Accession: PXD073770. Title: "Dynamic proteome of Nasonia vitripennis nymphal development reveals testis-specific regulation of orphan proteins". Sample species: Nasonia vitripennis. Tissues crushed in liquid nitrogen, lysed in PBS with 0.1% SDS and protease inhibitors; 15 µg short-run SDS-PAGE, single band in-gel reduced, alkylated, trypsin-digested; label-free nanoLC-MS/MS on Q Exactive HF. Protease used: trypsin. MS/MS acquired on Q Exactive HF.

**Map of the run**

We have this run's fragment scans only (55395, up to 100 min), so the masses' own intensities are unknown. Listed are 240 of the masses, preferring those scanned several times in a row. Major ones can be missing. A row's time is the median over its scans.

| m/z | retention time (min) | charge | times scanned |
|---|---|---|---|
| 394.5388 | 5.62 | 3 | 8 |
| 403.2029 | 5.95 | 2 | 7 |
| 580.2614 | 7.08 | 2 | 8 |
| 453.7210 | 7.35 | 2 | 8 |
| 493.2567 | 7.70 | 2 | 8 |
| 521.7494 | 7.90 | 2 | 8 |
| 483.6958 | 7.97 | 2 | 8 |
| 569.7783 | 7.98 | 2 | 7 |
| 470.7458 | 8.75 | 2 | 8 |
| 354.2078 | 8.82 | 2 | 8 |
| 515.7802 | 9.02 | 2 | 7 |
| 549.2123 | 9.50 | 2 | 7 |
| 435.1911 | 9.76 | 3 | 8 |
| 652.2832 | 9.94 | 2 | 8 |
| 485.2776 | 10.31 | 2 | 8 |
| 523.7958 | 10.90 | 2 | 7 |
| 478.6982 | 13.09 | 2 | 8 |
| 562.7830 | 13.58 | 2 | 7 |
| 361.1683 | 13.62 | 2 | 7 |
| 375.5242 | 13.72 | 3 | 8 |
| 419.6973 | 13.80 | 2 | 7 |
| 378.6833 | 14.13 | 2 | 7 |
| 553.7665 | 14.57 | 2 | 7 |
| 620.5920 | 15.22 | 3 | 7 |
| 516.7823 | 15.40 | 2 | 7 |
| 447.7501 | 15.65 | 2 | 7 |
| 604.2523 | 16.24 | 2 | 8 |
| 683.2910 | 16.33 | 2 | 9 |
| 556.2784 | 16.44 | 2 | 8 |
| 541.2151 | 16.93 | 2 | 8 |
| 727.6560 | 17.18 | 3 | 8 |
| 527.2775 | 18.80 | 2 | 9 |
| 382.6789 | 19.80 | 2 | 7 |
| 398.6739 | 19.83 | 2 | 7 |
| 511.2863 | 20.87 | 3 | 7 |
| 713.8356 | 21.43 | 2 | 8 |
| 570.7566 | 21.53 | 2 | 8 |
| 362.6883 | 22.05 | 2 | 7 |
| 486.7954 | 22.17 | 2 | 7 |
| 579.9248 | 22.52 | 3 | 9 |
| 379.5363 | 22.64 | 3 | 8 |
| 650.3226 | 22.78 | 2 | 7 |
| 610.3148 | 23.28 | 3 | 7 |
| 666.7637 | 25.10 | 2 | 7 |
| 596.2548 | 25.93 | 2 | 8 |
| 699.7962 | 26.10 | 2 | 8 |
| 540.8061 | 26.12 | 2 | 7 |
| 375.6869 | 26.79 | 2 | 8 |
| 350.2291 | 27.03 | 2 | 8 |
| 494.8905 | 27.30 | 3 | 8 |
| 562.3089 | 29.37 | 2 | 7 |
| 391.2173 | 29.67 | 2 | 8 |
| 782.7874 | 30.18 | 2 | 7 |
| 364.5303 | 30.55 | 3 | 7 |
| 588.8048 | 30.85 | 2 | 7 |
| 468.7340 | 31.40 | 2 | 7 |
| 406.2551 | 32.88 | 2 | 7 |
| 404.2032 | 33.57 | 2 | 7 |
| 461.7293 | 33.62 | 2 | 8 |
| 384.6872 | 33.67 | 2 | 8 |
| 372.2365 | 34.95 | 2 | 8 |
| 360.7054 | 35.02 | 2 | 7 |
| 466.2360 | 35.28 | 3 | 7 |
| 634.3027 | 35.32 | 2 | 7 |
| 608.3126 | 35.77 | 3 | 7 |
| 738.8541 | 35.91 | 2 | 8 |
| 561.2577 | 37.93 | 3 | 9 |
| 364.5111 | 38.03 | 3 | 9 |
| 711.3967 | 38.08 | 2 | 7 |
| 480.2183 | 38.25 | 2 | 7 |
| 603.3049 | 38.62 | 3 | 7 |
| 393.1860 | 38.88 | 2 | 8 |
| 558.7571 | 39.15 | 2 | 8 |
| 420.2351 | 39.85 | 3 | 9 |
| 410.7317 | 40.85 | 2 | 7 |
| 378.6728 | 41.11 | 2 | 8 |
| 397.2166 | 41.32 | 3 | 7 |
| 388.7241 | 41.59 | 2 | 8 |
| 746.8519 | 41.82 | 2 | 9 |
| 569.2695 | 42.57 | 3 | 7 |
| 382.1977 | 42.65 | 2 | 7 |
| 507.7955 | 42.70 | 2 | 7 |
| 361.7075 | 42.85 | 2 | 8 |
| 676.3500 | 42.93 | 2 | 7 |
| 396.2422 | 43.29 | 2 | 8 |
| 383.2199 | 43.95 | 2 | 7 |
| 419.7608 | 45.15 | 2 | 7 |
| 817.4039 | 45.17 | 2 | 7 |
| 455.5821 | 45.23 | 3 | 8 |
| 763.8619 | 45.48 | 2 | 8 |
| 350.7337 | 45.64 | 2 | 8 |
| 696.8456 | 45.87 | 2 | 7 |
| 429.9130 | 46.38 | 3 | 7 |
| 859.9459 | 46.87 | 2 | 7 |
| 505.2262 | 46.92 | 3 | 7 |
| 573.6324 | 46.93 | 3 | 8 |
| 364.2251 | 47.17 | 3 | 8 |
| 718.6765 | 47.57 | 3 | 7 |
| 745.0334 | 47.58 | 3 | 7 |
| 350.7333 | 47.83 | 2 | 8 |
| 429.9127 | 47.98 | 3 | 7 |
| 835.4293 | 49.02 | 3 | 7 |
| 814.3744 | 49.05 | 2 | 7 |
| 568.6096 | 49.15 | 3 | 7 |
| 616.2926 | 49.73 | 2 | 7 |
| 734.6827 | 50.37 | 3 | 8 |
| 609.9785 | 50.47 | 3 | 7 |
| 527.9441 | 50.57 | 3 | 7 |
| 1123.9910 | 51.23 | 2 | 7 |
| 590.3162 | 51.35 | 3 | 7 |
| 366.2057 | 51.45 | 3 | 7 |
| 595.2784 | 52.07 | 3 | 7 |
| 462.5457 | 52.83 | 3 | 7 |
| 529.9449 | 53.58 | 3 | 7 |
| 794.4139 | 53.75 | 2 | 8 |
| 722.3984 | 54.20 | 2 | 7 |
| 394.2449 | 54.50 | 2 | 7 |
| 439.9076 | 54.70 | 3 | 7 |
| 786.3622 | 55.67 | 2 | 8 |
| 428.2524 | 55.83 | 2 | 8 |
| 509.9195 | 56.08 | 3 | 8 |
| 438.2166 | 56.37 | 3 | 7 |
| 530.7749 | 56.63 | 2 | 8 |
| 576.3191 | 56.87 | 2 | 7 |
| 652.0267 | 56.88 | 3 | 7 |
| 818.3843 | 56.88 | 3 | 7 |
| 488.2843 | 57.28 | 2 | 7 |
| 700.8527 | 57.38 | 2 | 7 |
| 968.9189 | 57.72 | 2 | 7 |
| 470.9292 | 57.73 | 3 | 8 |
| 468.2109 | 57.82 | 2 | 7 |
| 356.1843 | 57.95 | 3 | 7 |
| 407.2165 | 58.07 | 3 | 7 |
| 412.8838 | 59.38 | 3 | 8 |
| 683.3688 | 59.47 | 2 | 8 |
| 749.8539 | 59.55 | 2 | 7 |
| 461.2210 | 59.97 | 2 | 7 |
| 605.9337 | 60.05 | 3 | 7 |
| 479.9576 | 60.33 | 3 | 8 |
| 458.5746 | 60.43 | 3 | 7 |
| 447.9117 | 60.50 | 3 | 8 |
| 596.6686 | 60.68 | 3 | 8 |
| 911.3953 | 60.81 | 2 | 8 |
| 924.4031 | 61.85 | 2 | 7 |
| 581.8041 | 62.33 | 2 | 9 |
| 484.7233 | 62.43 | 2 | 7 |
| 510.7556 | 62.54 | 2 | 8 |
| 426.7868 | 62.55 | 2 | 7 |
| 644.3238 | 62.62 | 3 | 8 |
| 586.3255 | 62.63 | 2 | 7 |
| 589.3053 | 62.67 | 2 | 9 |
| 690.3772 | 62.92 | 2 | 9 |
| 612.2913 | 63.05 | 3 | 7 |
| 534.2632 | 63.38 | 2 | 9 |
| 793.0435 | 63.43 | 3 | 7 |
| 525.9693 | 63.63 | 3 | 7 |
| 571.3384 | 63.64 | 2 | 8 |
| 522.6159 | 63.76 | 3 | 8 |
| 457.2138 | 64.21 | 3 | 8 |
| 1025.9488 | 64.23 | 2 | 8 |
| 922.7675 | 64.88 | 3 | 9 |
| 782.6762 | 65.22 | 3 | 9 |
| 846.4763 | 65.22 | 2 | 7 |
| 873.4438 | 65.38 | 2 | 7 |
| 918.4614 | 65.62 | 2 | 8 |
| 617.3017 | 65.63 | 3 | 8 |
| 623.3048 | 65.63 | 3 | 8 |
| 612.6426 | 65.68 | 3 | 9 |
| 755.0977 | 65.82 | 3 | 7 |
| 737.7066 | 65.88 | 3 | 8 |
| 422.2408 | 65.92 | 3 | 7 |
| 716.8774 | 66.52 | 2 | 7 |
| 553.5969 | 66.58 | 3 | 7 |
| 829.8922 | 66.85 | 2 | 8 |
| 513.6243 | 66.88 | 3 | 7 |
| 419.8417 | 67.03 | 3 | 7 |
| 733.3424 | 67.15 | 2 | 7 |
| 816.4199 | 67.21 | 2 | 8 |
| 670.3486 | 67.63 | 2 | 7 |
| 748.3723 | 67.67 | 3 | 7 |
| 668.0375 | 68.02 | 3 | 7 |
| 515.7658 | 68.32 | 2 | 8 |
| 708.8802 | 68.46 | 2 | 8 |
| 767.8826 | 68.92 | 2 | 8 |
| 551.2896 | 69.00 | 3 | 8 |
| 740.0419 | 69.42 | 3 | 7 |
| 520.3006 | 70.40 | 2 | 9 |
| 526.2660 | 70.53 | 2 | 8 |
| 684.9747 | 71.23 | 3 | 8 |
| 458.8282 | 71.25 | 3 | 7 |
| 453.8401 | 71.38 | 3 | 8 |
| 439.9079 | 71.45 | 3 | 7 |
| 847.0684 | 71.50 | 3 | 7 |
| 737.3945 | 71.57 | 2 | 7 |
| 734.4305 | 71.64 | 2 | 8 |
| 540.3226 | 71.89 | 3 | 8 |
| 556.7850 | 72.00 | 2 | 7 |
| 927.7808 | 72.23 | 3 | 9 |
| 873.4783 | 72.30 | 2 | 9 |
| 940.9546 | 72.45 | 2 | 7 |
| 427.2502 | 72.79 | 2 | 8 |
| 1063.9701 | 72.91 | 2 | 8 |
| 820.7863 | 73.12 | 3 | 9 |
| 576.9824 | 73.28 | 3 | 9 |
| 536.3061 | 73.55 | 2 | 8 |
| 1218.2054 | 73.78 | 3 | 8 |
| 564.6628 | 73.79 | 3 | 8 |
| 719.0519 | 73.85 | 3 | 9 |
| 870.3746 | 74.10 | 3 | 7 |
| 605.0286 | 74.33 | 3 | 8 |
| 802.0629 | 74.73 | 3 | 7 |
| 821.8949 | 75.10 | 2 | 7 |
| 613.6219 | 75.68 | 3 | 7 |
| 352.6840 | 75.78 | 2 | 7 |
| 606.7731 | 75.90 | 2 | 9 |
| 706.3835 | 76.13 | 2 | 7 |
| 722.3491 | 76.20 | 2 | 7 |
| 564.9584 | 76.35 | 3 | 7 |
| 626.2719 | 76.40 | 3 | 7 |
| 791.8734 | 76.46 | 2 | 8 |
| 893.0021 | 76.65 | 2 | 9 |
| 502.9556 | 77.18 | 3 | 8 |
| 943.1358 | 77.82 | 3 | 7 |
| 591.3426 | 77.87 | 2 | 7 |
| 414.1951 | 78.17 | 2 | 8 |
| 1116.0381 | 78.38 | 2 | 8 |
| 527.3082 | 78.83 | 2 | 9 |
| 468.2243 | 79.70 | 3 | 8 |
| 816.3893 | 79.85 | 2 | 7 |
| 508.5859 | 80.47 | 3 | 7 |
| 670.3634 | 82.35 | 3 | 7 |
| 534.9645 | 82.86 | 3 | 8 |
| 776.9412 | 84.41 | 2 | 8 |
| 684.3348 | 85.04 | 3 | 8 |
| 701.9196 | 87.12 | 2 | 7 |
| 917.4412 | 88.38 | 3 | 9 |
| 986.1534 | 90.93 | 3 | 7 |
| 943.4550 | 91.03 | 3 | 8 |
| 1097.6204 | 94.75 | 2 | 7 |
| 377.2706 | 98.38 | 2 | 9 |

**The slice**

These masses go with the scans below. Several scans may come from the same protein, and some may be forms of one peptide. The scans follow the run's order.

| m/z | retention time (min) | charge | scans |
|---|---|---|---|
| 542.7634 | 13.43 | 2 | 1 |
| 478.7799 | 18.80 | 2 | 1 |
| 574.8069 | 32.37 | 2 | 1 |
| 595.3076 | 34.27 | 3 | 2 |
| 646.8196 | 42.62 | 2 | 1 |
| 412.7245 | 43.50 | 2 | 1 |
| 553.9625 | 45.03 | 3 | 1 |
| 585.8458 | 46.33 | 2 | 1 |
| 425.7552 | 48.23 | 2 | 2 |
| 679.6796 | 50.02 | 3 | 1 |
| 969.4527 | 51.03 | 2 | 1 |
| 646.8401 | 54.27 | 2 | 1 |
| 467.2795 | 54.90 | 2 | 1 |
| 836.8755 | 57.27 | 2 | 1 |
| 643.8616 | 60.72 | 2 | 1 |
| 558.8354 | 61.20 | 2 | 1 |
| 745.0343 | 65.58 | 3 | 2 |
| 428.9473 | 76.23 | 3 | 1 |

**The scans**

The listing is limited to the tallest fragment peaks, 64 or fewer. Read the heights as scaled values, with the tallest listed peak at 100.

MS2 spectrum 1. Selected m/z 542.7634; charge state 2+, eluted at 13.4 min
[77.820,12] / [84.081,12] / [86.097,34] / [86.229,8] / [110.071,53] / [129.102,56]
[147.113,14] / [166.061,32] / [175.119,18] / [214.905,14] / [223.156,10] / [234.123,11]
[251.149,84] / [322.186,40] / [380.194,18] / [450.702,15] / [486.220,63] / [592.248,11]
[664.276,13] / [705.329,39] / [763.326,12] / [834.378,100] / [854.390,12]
Peak identities: 175.119 [y1 +R] | 592.248 [y4 +C[Carbamidomethyl]QE] | 705.329 [y5 +I] | 834.378 [y6 +E] | 486.220 [y7^2+ +H] | 251.149 [b2 +LH] | 380.194 [b3 +E] | 223.156 [a2] | 86.097 [imm L/I] | 110.071 [imm H]
Peptide call: LHEIC[Carbamidomethyl]QER (near certain)
Protein: UNC-45/Cro1/She4 central domain-containing protein (A0A7M7G5Z9)

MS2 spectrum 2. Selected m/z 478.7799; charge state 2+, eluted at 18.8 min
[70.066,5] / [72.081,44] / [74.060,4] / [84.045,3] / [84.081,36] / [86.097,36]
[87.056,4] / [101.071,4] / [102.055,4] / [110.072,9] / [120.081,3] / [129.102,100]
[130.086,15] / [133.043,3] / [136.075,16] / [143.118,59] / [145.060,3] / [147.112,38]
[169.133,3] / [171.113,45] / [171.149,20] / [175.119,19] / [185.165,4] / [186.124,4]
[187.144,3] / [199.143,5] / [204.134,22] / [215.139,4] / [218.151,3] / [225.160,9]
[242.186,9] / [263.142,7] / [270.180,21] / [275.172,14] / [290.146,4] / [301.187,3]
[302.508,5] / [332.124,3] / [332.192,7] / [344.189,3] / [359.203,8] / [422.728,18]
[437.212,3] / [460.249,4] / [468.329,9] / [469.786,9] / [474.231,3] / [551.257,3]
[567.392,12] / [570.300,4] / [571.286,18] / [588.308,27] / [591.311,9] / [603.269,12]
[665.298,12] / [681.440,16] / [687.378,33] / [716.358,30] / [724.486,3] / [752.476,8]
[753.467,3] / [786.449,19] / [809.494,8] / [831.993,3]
Peak identities: 147.112 [y1 +K] | 218.151 [y2 +A] | 275.172 [y3 +G] | 332.192 [y4 +G] | 460.249 [y5 +Q] | 588.308 [y6 +Q] | 687.378 [y7 +V] | 344.189 [y7^2+] | 786.449 [y8 +V] | 171.113 [b2 +GI] | 270.180 [b3 +V] | 129.102 [y1-18] | 130.086 [y1-17] | 571.286 [y6-17] | 143.118 [a2] | 242.186 [a3] | 171.149 [int. VV-28] | 199.143 [int. VV] | 72.081 [imm V] | 84.045 [imm Q-17] | 84.081 [imm K-17] | 86.097 [imm L/I] | 101.071 [imm Q]
Peptide call: GIVVQQGGAK (near certain)
Protein: UNC-45/Cro1/She4 central domain-containing protein (A0A7M7G5Z9)

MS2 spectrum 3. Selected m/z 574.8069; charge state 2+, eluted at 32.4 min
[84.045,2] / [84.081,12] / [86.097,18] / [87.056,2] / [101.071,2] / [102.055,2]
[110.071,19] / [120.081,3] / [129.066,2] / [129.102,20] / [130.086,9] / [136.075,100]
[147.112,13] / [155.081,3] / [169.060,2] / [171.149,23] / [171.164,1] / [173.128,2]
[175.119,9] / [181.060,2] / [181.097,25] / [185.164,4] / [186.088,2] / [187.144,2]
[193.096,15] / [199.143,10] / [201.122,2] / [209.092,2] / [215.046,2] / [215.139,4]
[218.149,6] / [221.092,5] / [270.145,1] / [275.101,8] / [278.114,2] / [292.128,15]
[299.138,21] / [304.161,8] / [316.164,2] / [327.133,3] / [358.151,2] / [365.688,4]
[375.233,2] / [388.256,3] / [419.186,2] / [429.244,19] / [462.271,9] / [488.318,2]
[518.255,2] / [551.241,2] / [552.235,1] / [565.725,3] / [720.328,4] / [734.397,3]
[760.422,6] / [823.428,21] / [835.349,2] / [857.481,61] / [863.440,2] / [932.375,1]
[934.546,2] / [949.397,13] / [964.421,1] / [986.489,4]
Peak identities: 175.119 [y1 +R] | 375.233 [y3 +TV] | 488.318 [y4 +I] | 760.422 [y7 +GSQ] | 857.481 [y8 +P] | 429.244 [y8^2+] | 292.128 [b2 +YQ] | 275.101 [b2-17] | 155.081 [int. PG] | 173.128 [int. TV-28] | 187.144 [int. IT-28] | 201.122 [int. TV] | 215.139 [int. IT] | 84.045 [imm Q-17] | 86.097 [imm L/I] | 101.071 [imm Q] | 136.075 [imm Y]
Peptide call: YQPGSQITVR (near certain)
Protein: Reelin domain-containing protein (100115148, A0A7M7H4H8)

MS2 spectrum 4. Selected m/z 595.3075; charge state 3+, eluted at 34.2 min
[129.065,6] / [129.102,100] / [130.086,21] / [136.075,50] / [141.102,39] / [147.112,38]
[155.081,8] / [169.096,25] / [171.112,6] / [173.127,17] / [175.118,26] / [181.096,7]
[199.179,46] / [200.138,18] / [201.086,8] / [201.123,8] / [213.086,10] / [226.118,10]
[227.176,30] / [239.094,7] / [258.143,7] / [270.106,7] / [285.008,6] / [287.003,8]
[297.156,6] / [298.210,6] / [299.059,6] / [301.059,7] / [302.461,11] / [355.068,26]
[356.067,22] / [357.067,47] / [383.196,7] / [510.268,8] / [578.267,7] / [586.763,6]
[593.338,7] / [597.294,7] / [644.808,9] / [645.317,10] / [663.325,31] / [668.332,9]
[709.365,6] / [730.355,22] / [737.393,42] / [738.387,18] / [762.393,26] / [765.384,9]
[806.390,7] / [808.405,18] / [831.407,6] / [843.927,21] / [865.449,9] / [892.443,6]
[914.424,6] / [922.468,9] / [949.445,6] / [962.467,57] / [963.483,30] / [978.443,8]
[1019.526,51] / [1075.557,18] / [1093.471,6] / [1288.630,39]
Peak identities: 175.118 [y1 +R] | 737.393 [y7] | 865.449 [y8 +Q] | 922.468 [y9 +G] | 1019.526 [y10 +P] | 510.268 [y10^2+] | 1288.630 [y13 +PGD] | 644.808 [y13^2+] | 808.405 [y17^2+] | 843.927 [y18^2+ +A] | 169.096 [b2 +PA] | 226.118 [b3 +G] | 297.156 [b4 +A] | 593.338 [b7 +AKP] | 765.384 [b9 +GD] | 383.196 [b9^2+] | 141.102 [a2] | 270.106 [int. PGD]
Peptide call: PAGAAKPGDPGQGSSFALR (near certain)
Protein: MARVEL domain-containing protein (A0A7M7J463)

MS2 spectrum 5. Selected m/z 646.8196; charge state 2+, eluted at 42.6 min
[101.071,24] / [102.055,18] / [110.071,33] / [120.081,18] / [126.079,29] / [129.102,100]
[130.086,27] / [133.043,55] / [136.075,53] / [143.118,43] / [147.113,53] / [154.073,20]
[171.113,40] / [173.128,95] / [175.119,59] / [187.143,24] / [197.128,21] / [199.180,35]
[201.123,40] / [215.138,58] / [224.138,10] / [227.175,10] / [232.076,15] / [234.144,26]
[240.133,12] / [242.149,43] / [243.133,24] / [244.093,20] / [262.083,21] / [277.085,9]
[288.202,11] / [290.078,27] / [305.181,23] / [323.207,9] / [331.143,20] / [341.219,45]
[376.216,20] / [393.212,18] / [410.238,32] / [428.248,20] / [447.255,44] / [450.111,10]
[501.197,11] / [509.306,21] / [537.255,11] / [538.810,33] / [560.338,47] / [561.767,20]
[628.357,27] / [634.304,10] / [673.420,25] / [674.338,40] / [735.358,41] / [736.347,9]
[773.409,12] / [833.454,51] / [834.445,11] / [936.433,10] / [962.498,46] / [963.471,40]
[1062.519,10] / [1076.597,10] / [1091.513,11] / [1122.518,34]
Peak identities: 147.113 [y1 +K] | 234.144 [y2 +S] | 305.181 [y3 +A] | 376.216 [y4 +A] | 447.255 [y5 +A] | 560.338 [y6 +I] | 673.420 [y7 +I] | 833.454 [y8 +C[Carbamidomethyl]] | 962.498 [y9 +E] | 1122.518 [y10 +C[Carbamidomethyl]] | 561.767 [y10^2+] | 171.113 [b2 +VA] | 331.143 [b3 +C[Carbamidomethyl]] | 129.102 [y1-18] | 130.086 [y1-17] | 143.118 [a2] | 450.111 [int. C[Carbamidomethyl]EC[Carbamidomethyl]] | 102.055 [imm E] | 133.043 [imm C(cam)]
Peptide call: VAC[Carbamidomethyl]EC[Carbamidomethyl]IIAAASK (near certain)
Protein: UNC-45/Cro1/She4 central domain-containing protein (A0A7M7G5Z9)

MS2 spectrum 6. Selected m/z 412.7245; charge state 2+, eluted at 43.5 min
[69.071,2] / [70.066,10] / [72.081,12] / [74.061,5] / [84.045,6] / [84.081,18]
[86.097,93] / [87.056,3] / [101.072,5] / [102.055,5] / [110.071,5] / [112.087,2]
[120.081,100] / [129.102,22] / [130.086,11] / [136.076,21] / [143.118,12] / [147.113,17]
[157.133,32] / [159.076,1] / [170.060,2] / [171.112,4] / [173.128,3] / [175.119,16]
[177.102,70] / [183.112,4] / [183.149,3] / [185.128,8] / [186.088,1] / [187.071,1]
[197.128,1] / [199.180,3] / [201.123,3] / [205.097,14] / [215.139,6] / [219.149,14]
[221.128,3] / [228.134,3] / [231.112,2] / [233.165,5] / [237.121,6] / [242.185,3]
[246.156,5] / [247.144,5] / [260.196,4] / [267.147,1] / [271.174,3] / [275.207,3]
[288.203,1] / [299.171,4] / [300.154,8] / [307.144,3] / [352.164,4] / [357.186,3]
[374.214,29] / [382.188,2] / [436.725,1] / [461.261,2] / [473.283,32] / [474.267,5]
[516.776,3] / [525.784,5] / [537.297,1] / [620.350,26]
Peak identities: 175.119 [y1 +R] | 246.156 [y2 +A] | 374.214 [y3 +Q] | 473.283 [y4 +V] | 620.350 [y5 +F] | 205.097 [b2 +GF] | 352.164 [b3 +F] | 357.186 [y3-17] | 177.102 [a2] | 219.149 [int. FV-28] | 228.134 [int. VQ] | 247.144 [int. FV] | 299.171 [int. VQA] | 72.081 [imm V] | 84.045 [imm Q-17] | 101.072 [imm Q] | 112.087 [imm R-17] | 120.081 [imm F]
Peptide call: GFFVQAR (near certain)
Protein: Reelin domain-containing protein (100115148, A0A7M7H4H8)

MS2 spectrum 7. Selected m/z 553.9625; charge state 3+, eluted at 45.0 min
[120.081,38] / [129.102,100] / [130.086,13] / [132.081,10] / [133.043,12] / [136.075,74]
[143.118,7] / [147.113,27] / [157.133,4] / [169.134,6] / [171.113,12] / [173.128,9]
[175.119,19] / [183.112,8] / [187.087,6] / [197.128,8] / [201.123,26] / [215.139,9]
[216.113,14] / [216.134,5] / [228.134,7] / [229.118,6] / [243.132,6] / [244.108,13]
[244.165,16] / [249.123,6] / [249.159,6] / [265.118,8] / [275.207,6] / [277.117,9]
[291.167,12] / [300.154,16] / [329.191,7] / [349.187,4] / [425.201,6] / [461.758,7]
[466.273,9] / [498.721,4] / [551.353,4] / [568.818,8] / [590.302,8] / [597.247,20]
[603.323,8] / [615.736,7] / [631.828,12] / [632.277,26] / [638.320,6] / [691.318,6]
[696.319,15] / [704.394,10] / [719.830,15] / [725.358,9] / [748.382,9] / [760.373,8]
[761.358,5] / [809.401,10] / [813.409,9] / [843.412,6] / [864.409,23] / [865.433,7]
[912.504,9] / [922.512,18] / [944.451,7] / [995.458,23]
Peak identities: 147.113 [y1 +K] | 813.409 [y7] | 912.504 [y8 +V] | 229.118 [b2 +DL] | 748.382 [b6] | 129.102 [y1-18] | 130.086 [y1-17] | 466.273 [y4-18] | 201.123 [a2] | 136.075 [imm Y]
Peptide call: DLKDLYVSNQISHK (very likely)
Protein: J domain-containing protein (A0A7M7QC62)

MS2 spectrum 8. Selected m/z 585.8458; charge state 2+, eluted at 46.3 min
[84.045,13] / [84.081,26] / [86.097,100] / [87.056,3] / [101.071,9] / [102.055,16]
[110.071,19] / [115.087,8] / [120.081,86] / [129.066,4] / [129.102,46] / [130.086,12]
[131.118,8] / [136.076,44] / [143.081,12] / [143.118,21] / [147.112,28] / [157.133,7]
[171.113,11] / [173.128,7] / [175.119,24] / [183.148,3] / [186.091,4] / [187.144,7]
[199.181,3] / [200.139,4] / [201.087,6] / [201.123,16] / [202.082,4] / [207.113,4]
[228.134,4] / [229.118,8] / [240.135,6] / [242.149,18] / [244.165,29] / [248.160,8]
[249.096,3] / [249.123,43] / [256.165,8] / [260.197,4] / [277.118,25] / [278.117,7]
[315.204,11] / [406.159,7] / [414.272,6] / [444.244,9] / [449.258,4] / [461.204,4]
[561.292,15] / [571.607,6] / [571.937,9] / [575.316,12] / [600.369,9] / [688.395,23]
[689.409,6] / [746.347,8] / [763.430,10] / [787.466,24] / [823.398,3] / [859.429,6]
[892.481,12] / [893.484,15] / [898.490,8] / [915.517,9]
Peak identities: 147.112 [y1 +K] | 248.160 [y2 +T] | 575.316 [y5 +NNV] | 688.395 [y6 +I] | 787.466 [y7 +V] | 915.517 [y8 +Q] | 143.081 [b2 +AA] | 256.165 [b3 +L] | 129.102 [y1-18] | 130.086 [y1-17] | 444.244 [y4-17] | 898.490 [y8-17] | 449.258 [y8-18^2+] | 115.087 [a2] | 84.045 [imm Q-17] | 84.081 [imm K-17] | 86.097 [imm L/I] | 87.056 [imm N] | 101.071 [imm Q]
Peptide call: AALQVINNVTK (near certain)
Protein: J domain-containing protein (A0A7M7QC62)
Another precursor seems to contribute: FEEYSVVAPK/2 at m/z 584.80, with 244.165 [y2] | 277.118 [b2] | 315.204 [y3] | 406.159 [b3] | 414.272 [y4] | 600.369 [y6] | 763.430 [y7] | 892.481 [y8]

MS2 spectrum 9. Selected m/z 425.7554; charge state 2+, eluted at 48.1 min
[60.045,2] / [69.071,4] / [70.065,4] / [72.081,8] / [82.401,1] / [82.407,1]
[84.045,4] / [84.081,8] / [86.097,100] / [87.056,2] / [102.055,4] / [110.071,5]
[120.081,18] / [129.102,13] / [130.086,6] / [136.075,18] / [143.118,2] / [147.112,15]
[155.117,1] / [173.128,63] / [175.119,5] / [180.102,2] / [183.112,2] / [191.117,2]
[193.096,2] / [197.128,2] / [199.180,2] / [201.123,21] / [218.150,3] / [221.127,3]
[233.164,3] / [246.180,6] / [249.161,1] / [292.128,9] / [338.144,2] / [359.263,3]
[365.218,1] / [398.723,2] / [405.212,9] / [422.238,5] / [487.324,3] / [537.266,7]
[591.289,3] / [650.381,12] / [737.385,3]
Peak identities: 147.112 [y1 +K] | 246.180 [y2 +V] | 359.263 [y3 +L] | 487.324 [y4 +Q] | 650.381 [y5 +Y] | 201.123 [b2 +SL] | 129.102 [y1-18] | 130.086 [y1-17] | 183.112 [b2-18] | 60.045 [a1] | 173.128 [a2] | 292.128 [int. YQ] | 405.212 [int. LYQ] | 72.081 [imm V] | 84.045 [imm Q-17] | 84.081 [imm K-17] | 86.097 [imm L/I] | 136.075 [imm Y]
Peptide call: SLYQLVK (near certain)
Protein: Probable arginine--tRNA ligase, cytoplasmic (A0A7M7IXC8)

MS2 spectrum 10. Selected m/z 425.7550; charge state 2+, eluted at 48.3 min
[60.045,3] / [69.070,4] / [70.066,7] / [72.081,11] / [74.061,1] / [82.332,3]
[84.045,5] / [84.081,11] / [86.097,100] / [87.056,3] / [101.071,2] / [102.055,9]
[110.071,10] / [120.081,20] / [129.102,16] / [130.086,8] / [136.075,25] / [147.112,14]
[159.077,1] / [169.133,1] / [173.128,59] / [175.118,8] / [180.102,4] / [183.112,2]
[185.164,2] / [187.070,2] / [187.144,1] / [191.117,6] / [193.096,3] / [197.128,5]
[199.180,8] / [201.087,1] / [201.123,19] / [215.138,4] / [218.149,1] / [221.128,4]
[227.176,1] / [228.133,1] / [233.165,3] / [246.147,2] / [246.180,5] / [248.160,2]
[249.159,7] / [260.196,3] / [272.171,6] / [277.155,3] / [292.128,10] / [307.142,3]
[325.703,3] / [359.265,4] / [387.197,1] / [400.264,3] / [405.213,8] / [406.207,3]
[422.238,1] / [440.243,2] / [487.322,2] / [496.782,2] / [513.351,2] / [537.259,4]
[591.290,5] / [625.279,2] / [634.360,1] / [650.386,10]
Same precursor as scan 9 and at about the same time. The peaks in common include that scan's b2, y1, y2, y3, y4 and y5.
Peak identities: 147.112 [y1 +K] | 246.180 [y2 +V] | 359.265 [y3 +L] | 487.322 [y4 +Q] | 650.386 [y5 +Y] | 201.123 [b2 +SL] | 129.102 [y1-18] | 130.086 [y1-17] | 183.112 [b2-18] | 60.045 [a1] | 173.128 [a2] | 249.159 [int. LY-28] | 277.155 [int. LY] | 292.128 [int. YQ] | 405.213 [int. LYQ] | 72.081 [imm V] | 84.045 [imm Q-17] | 84.081 [imm K-17] | 86.097 [imm L/I] | 101.071 [imm Q] | 136.075 [imm Y]
Peptide call: SLYQLVK (near certain)
Protein: Probable arginine--tRNA ligase, cytoplasmic (A0A7M7IXC8)

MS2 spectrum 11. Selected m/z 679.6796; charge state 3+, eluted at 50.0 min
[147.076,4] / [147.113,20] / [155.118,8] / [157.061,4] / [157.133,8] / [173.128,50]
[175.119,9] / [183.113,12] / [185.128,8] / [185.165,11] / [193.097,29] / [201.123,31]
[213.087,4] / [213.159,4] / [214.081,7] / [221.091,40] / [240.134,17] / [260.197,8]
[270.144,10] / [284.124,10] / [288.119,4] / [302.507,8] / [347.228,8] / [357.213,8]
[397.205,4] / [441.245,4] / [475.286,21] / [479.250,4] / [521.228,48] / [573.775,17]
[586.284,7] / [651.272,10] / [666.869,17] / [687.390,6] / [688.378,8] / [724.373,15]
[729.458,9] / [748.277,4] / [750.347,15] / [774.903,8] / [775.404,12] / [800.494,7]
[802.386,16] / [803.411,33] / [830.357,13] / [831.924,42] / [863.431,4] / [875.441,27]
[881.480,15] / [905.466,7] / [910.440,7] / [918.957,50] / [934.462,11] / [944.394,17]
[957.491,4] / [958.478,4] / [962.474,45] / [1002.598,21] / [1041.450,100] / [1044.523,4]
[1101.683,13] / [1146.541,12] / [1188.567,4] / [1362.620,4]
Peak identities: 147.113 [y1 +K] | 260.197 [y2 +L] | 347.228 [y3 +S] | 475.286 [y5 +GA] | 905.466 [y9] | 666.869 [y13^2+] | 774.903 [y15^2+ +TD] | 803.411 [y16^2+ +G] | 831.924 [y17^2+ +G] | 875.441 [y18^2+ +S] | 918.957 [y19^2+ +S] | 962.474 [y20^2+ +S] | 201.123 [b2 +LS] | 910.440 [y19-17^2+] | 183.113 [b2-18] | 270.144 [b3-18] | 173.128 [a2] | 288.119 [int. TDA] | 775.404 [y15^2+ M+1]
Peptide call: LSSSGGTDASIRPFADGASLK (near certain)
Protein: UNC-45/Cro1/She4 central domain-containing protein (A0A7M7G5Z9)

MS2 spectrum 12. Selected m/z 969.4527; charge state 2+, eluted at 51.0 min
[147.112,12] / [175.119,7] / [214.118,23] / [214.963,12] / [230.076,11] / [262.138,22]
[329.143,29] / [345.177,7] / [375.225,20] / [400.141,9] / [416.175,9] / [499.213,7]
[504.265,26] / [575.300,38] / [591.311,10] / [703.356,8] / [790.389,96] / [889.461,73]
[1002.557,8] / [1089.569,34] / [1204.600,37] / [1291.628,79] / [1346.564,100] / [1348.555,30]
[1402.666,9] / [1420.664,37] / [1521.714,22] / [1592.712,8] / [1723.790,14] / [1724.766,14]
Peak identities: 147.112 [y1 +K] | 262.138 [y2 +D] | 375.225 [y3 +L] | 504.265 [y4 +E] | 575.300 [y5 +A] | 703.356 [y6 +Q] | 790.389 [y7 +S] | 889.461 [y8 +V] | 1002.557 [y9 +I] | 1089.569 [y10 +S] | 1204.600 [y11 +D] | 1291.628 [y12 +S] | 1420.664 [y13 +E] | 1521.714 [y14 +T] | 1723.790 [y16 +DS] | 214.118 [b2 +VN] | 329.143 [b3 +D] | 416.175 [b4 +S] | 1402.666 [y13-18] | 499.213 [b5-18] | 230.076 [int. ND]
Peptide call: VNDSTESDSIVSQAELDK at M+1 (near certain)
Protein: Probable arginine--tRNA ligase, cytoplasmic (A0A7M7IXC8)

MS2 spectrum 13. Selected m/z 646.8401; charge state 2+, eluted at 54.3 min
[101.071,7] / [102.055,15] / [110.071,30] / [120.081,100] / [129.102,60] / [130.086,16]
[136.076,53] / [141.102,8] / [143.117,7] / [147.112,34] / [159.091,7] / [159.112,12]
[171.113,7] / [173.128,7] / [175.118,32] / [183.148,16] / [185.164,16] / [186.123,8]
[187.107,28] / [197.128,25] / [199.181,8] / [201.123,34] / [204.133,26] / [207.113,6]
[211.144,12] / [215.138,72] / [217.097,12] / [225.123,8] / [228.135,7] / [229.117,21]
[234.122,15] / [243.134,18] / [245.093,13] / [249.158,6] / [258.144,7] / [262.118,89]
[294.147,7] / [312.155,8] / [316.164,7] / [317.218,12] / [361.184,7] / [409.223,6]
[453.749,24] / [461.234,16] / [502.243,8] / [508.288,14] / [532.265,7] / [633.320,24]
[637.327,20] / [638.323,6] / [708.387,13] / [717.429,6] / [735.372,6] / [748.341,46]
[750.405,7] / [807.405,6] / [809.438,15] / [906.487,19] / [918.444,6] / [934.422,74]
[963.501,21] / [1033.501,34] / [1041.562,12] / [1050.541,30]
Peak identities: 147.112 [y1 +K] | 204.133 [y2 +G] | 317.218 [y3 +L] | 708.387 [y6 +YEV] | 809.438 [y7 +T] | 906.487 [y8 +P] | 453.749 [y8^2+] | 963.501 [y9 +G] | 1050.541 [y10 +S] | 243.134 [b2 +EL] | 748.341 [b7] | 129.102 [y1-18] | 130.086 [y1-17] | 186.123 [y2-18] | 187.107 [y2-17] | 1033.501 [y10-17] | 225.123 [b2-18] | 312.155 [b3-18] | 102.055 [a1] | 215.138 [a2] | 638.323 [precursor-17^2+] | 258.144 [int. LSG] | 136.076 [imm Y]
Peptide call: ELSGPTYEVLGK (near certain)
Protein: FACT complex subunit SSRP1 (A0A7M7PY79)
Another precursor seems to contribute: FNVWDTAGQEK/2 at m/z 647.81, with 262.118 [b2] | 361.184 [b3] | 461.234 [y4] | 633.320 [y6] | 934.422 [y8]

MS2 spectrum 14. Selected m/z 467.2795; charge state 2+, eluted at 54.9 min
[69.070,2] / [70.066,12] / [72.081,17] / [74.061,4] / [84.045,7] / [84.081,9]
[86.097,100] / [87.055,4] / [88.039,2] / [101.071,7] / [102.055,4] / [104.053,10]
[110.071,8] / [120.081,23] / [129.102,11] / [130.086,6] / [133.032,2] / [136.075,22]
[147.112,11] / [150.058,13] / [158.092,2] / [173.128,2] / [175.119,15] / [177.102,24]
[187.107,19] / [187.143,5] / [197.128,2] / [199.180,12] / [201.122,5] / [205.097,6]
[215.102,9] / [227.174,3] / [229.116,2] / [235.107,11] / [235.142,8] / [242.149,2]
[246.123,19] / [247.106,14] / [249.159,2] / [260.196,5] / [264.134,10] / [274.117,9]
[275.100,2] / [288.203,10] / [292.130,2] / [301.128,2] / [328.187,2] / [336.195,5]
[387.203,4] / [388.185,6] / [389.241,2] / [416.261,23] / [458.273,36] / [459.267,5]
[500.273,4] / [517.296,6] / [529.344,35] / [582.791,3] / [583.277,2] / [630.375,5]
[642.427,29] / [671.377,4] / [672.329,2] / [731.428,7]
Peak identities: 175.119 [y1 +R] | 288.203 [y2 +I] | 416.261 [y3 +Q] | 529.344 [y4 +L] | 642.427 [y5 +L] | 292.130 [b2 +QY] | 158.092 [y1-17] | 274.117 [b2-18] | 275.100 [b2-17] | 387.203 [b3-18] | 388.185 [b3-17] | 101.071 [a1] | 264.134 [a2] | 458.273 [precursor-18^2+] | 199.180 [int. LL-28] | 227.174 [int. LL] | 242.149 [int. LQ] | 84.045 [imm Q-17] | 86.097 [imm L/I] | 136.075 [imm Y]
Peptide call: QYLLQIR (near certain)
Protein: Actin-related protein 2/3 complex subunit 3 (100115213, A0A7M7GDC8)

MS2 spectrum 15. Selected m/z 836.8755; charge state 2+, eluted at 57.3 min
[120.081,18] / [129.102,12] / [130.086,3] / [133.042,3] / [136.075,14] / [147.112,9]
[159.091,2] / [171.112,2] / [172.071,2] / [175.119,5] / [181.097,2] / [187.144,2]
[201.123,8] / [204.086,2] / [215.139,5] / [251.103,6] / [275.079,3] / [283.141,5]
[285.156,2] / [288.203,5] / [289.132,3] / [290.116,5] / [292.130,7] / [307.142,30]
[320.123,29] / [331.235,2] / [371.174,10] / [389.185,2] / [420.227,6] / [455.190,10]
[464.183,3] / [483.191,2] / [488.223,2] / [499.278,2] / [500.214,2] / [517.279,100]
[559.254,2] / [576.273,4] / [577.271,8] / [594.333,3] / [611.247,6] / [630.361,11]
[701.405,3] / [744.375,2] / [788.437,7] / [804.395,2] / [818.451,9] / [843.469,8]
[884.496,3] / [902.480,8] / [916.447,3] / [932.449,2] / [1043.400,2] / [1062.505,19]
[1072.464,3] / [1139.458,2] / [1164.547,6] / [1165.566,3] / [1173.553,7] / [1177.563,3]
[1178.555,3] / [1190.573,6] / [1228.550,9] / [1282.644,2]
Peak identities: 147.112 [y1 +K] | 307.142 [y2 +C[Carbamidomethyl]] | 420.227 [y3 +L] | 517.279 [y4 +P] | 630.361 [y5 +L] | 701.405 [y6 +A] | 788.437 [y7 +S] | 902.480 [y8 +N] | 1062.505 [y9 +C[Carbamidomethyl]] | 1190.573 [y10 +Q] | 320.123 [b3 +FGD] | 483.191 [b4 +Y] | 611.247 [b5 +Q] | 1043.400 [b9] | 129.102 [y1-18] | 130.086 [y1-17] | 289.132 [y2-18] | 290.116 [y2-17] | 1173.553 [y10-17] | 1139.458 [b10-17] | 292.130 [a3] | 455.190 [a4] | 275.079 [int. C[Carbamidomethyl]N] | 371.174 [int. PLC[Carbamidomethyl]] | 120.081 [imm F] | 133.042 [imm C(cam)] | 136.075 [imm Y]
Peptide call: FGDYQC[Carbamidomethyl]NSALPLC[Carbamidomethyl]K (near certain)
Protein: Probable arginine--tRNA ligase, cytoplasmic (A0A7M7IXC8)

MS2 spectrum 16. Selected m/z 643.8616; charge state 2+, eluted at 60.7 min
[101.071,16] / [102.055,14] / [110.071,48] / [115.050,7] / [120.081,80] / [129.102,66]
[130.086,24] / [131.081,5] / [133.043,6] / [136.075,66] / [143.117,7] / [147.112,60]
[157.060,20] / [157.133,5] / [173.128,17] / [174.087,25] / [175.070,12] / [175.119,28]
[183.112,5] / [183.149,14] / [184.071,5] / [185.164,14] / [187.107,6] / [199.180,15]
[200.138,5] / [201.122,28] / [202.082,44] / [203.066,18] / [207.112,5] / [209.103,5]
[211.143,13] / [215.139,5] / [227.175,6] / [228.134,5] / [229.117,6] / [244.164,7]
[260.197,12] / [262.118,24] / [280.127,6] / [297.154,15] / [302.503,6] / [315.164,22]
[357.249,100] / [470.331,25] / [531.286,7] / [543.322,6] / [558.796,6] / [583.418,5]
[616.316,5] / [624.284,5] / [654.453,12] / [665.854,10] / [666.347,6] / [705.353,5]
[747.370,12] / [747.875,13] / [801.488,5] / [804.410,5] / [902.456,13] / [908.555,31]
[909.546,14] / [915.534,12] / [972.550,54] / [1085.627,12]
Peak identities: 147.112 [y1 +K] | 260.197 [y2 +L] | 357.249 [y3 +P] | 470.331 [y4 +L] | 583.418 [y5 +L] | 654.453 [y6 +A] | 801.488 [y7 +M[Oxidation]] | 915.534 [y8 +N] | 972.550 [y9 +G] | 1085.627 [y10 +L] | 543.322 [y10^2+] | 202.082 [b2 +NS] | 315.164 [b3 +L] | 129.102 [y1-18] | 130.086 [y1-17] | 908.555 [y9-64] | 184.071 [b2-18] | 297.154 [b3-18] | 174.087 [a2]
Peptide call: NSLGNM[Oxidation]ALLPLK (near certain)
Protein: Actin-related protein 2/3 complex subunit 3 (100115213, A0A7M7GDC8)

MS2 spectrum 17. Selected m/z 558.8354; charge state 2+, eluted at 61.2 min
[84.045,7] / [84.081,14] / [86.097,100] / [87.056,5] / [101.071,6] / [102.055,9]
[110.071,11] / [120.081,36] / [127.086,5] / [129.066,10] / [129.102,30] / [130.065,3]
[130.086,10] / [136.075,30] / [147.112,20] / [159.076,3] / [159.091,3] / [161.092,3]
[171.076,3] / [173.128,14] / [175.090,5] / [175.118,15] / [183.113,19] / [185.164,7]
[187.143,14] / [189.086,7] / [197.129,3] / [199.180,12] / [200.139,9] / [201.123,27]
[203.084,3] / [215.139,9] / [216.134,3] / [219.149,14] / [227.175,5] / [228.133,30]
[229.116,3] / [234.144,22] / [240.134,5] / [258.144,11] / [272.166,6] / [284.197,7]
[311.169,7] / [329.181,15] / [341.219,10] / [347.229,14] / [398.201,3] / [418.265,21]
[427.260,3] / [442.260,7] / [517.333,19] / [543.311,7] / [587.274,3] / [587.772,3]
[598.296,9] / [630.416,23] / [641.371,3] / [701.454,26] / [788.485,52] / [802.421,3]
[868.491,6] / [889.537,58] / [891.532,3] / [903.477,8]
Peak identities: 147.112 [y1 +K] | 234.144 [y2 +S] | 347.229 [y3 +L] | 418.265 [y4 +A] | 517.333 [y5 +V] | 630.416 [y6 +L] | 701.454 [y7 +A] | 788.485 [y8 +S] | 889.537 [y9 +T] | 129.066 [b2 +AG] | 228.133 [b3 +V] | 329.181 [b4 +T] | 129.102 [y1-18] | 130.086 [y1-17] | 216.134 [y2-18] | 311.169 [b4-18] | 398.201 [b5-18] | 101.071 [a2] | 200.139 [a3] | 159.076 [int. SA] | 161.092 [int. TS-28] | 171.076 [int. TS-18] | 173.128 [int. VT-28] | 183.113 [int. VT-18] | 189.086 [int. TS] | 201.123 [int. VT] | 240.134 [int. GVT-18] | 258.144 [int. GVT] | 284.197 [int. ALV] | 84.081 [imm K-17] | 86.097 [imm L/I]
Peptide call: AGVTSALVALSK (near certain)
Protein: UNC-45/Cro1/She4 central domain-containing protein (A0A7M7G5Z9)

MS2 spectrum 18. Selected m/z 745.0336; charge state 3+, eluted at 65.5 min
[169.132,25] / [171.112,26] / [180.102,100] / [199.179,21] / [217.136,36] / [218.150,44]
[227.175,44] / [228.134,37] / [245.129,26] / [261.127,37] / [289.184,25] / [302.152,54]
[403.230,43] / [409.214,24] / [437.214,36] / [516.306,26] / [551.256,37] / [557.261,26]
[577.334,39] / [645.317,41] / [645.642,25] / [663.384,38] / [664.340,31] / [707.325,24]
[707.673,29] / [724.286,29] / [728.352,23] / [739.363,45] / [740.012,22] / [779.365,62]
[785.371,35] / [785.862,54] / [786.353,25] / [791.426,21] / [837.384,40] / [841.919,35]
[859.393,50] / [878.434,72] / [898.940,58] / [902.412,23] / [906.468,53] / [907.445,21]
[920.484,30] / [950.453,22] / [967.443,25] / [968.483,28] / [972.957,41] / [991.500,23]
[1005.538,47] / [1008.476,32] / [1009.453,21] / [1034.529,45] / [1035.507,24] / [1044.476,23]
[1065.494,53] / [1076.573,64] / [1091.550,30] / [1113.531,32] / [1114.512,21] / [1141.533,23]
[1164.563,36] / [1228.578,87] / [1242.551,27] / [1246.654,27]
Peak identities: no ion series assigned
Peptide call: unidentified

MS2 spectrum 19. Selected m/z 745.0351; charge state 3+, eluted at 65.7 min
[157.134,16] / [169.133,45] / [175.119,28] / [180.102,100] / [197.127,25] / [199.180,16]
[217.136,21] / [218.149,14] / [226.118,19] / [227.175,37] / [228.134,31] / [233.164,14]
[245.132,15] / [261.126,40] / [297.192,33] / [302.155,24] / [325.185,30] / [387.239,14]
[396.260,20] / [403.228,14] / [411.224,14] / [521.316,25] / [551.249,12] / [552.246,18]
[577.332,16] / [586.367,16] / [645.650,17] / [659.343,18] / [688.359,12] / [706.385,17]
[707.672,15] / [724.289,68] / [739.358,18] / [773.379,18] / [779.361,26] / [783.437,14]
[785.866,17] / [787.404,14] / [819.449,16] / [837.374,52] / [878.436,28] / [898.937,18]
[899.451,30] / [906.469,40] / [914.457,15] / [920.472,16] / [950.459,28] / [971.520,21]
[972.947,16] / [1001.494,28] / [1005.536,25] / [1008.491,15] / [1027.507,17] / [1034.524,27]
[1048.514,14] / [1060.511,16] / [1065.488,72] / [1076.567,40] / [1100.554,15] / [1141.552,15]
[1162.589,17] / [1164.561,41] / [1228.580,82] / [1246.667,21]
Peak identities: no ion series assigned
Peptide call: unidentified

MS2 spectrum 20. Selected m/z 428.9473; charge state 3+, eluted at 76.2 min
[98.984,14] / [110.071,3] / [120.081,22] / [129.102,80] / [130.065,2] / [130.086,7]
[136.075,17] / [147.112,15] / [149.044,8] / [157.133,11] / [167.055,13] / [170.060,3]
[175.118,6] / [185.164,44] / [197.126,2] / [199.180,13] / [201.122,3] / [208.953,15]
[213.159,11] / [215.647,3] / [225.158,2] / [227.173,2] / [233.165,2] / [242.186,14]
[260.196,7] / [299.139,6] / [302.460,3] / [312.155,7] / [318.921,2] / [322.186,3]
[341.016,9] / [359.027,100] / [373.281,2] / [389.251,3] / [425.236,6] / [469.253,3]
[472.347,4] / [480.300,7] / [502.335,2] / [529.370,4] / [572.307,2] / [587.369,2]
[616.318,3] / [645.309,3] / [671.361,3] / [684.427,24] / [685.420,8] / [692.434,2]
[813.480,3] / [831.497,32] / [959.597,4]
Peak identities: 147.112 [y1 +K] | 260.196 [y2 +L] | 373.281 [y3 +I] | 472.347 [y4 +V] | 587.369 [y5 +D] | 684.427 [y6 +P] | 831.497 [y7 +F] | 959.597 [y8 +K] | 480.300 [y8^2+] | 213.159 [b2 +VL] | 813.480 [b7] | 129.102 [y1-18] | 130.086 [y1-17] | 242.186 [y2-18] | 185.164 [a2] | 312.155 [int. PDV] | 389.251 [int. LKF] | 425.236 [int. PDVI] | 502.335 [int. LLKF] | 120.081 [imm F]
Peptide call: VLLKFPDVILK (near certain)
Protein: Probable arginine--tRNA ligase, cytoplasmic (A0A7M7IXC8)

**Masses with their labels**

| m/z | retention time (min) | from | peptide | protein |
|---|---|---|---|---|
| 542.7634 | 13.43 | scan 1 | LHEIC[Carbamidomethyl]QER | UNC-45/Cro1/She4 central domain-containing protein (A0A7M7G5Z9) |
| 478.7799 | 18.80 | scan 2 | GIVVQQGGAK | UNC-45/Cro1/She4 central domain-containing protein (A0A7M7G5Z9) |
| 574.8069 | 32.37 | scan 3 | YQPGSQITVR | Reelin domain-containing protein (A0A7M7H4H8) |
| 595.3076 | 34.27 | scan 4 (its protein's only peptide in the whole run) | PAGAAKPGDPGQGSSFALR | MARVEL domain-containing protein (A0A7M7J463) (rests on one peptide) |
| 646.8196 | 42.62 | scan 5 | VAC[Carbamidomethyl]EC[Carbamidomethyl]IIAAASK | UNC-45/Cro1/She4 central domain-containing protein (A0A7M7G5Z9) |
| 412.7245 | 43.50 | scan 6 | GFFVQAR | Reelin domain-containing protein (A0A7M7H4H8) |
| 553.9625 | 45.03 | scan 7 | DLKDLYVSNQISHK | J domain-containing protein (A0A7M7QC62) |
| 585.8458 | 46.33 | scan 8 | AALQVINNVTK | J domain-containing protein (A0A7M7QC62) |
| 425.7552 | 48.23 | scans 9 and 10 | SLYQLVK | Probable arginine--tRNA ligase, cytoplasmic (A0A7M7IXC8) |
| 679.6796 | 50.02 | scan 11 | LSSSGGTDASIRPFADGASLK | UNC-45/Cro1/She4 central domain-containing protein (A0A7M7G5Z9) |
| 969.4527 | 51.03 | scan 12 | VNDSTESDSIVSQAELDK at M+1 | Probable arginine--tRNA ligase, cytoplasmic (A0A7M7IXC8) |
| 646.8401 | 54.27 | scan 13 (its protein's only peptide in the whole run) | ELSGPTYEVLGK | FACT complex subunit SSRP1 (A0A7M7PY79) (rests on one peptide) |
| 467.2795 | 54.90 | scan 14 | QYLLQIR | Actin-related protein 2/3 complex subunit 3 (A0A7M7GDC8) |
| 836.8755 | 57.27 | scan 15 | FGDYQC[Carbamidomethyl]NSALPLC[Carbamidomethyl]K | Probable arginine--tRNA ligase, cytoplasmic (A0A7M7IXC8) |
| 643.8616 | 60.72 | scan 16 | NSLGNM[Oxidation]ALLPLK | Actin-related protein 2/3 complex subunit 3 (A0A7M7GDC8) |
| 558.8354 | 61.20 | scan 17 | AGVTSALVALSK | UNC-45/Cro1/She4 central domain-containing protein (A0A7M7G5Z9) |
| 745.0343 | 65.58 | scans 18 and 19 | unlabelled | - |
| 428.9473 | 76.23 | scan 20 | VLLKFPDVILK | Probable arginine--tRNA ligase, cytoplasmic (A0A7M7IXC8) |

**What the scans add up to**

- Scans 1, 2, 5, 11 and 17: 5 peptides of UNC-45/Cro1/She4 central domain-containing protein (A0A7M7G5Z9). These scans cover residues 123-130, 442-453, 490-510, 627-638 and 663-672 of its 946 residues.
- Scans 3 and 6: 2 peptides of Reelin domain-containing protein (100115148, A0A7M7H4H8). These scans cover residues 60-69 and 77-83 of its 158 residues.
- Scans 7 and 8: 2 peptides of J domain-containing protein (A0A7M7QC62). These scans cover residues 985-998 and 1778-1788 of its 2235 residues.
- Scans 9, 10, 12, 15 and 20: 4 peptides of Probable arginine--tRNA ligase, cytoplasmic (A0A7M7IXC8). These scans cover residues 29-35, 41-58, 134-147 and 604-614 of its 686 residues.
- Scans 14 and 16: 2 peptides of Actin-related protein 2/3 complex subunit 3 (100115213, A0A7M7GDC8). These scans cover residues 13-24 and 132-138 of its 178 residues.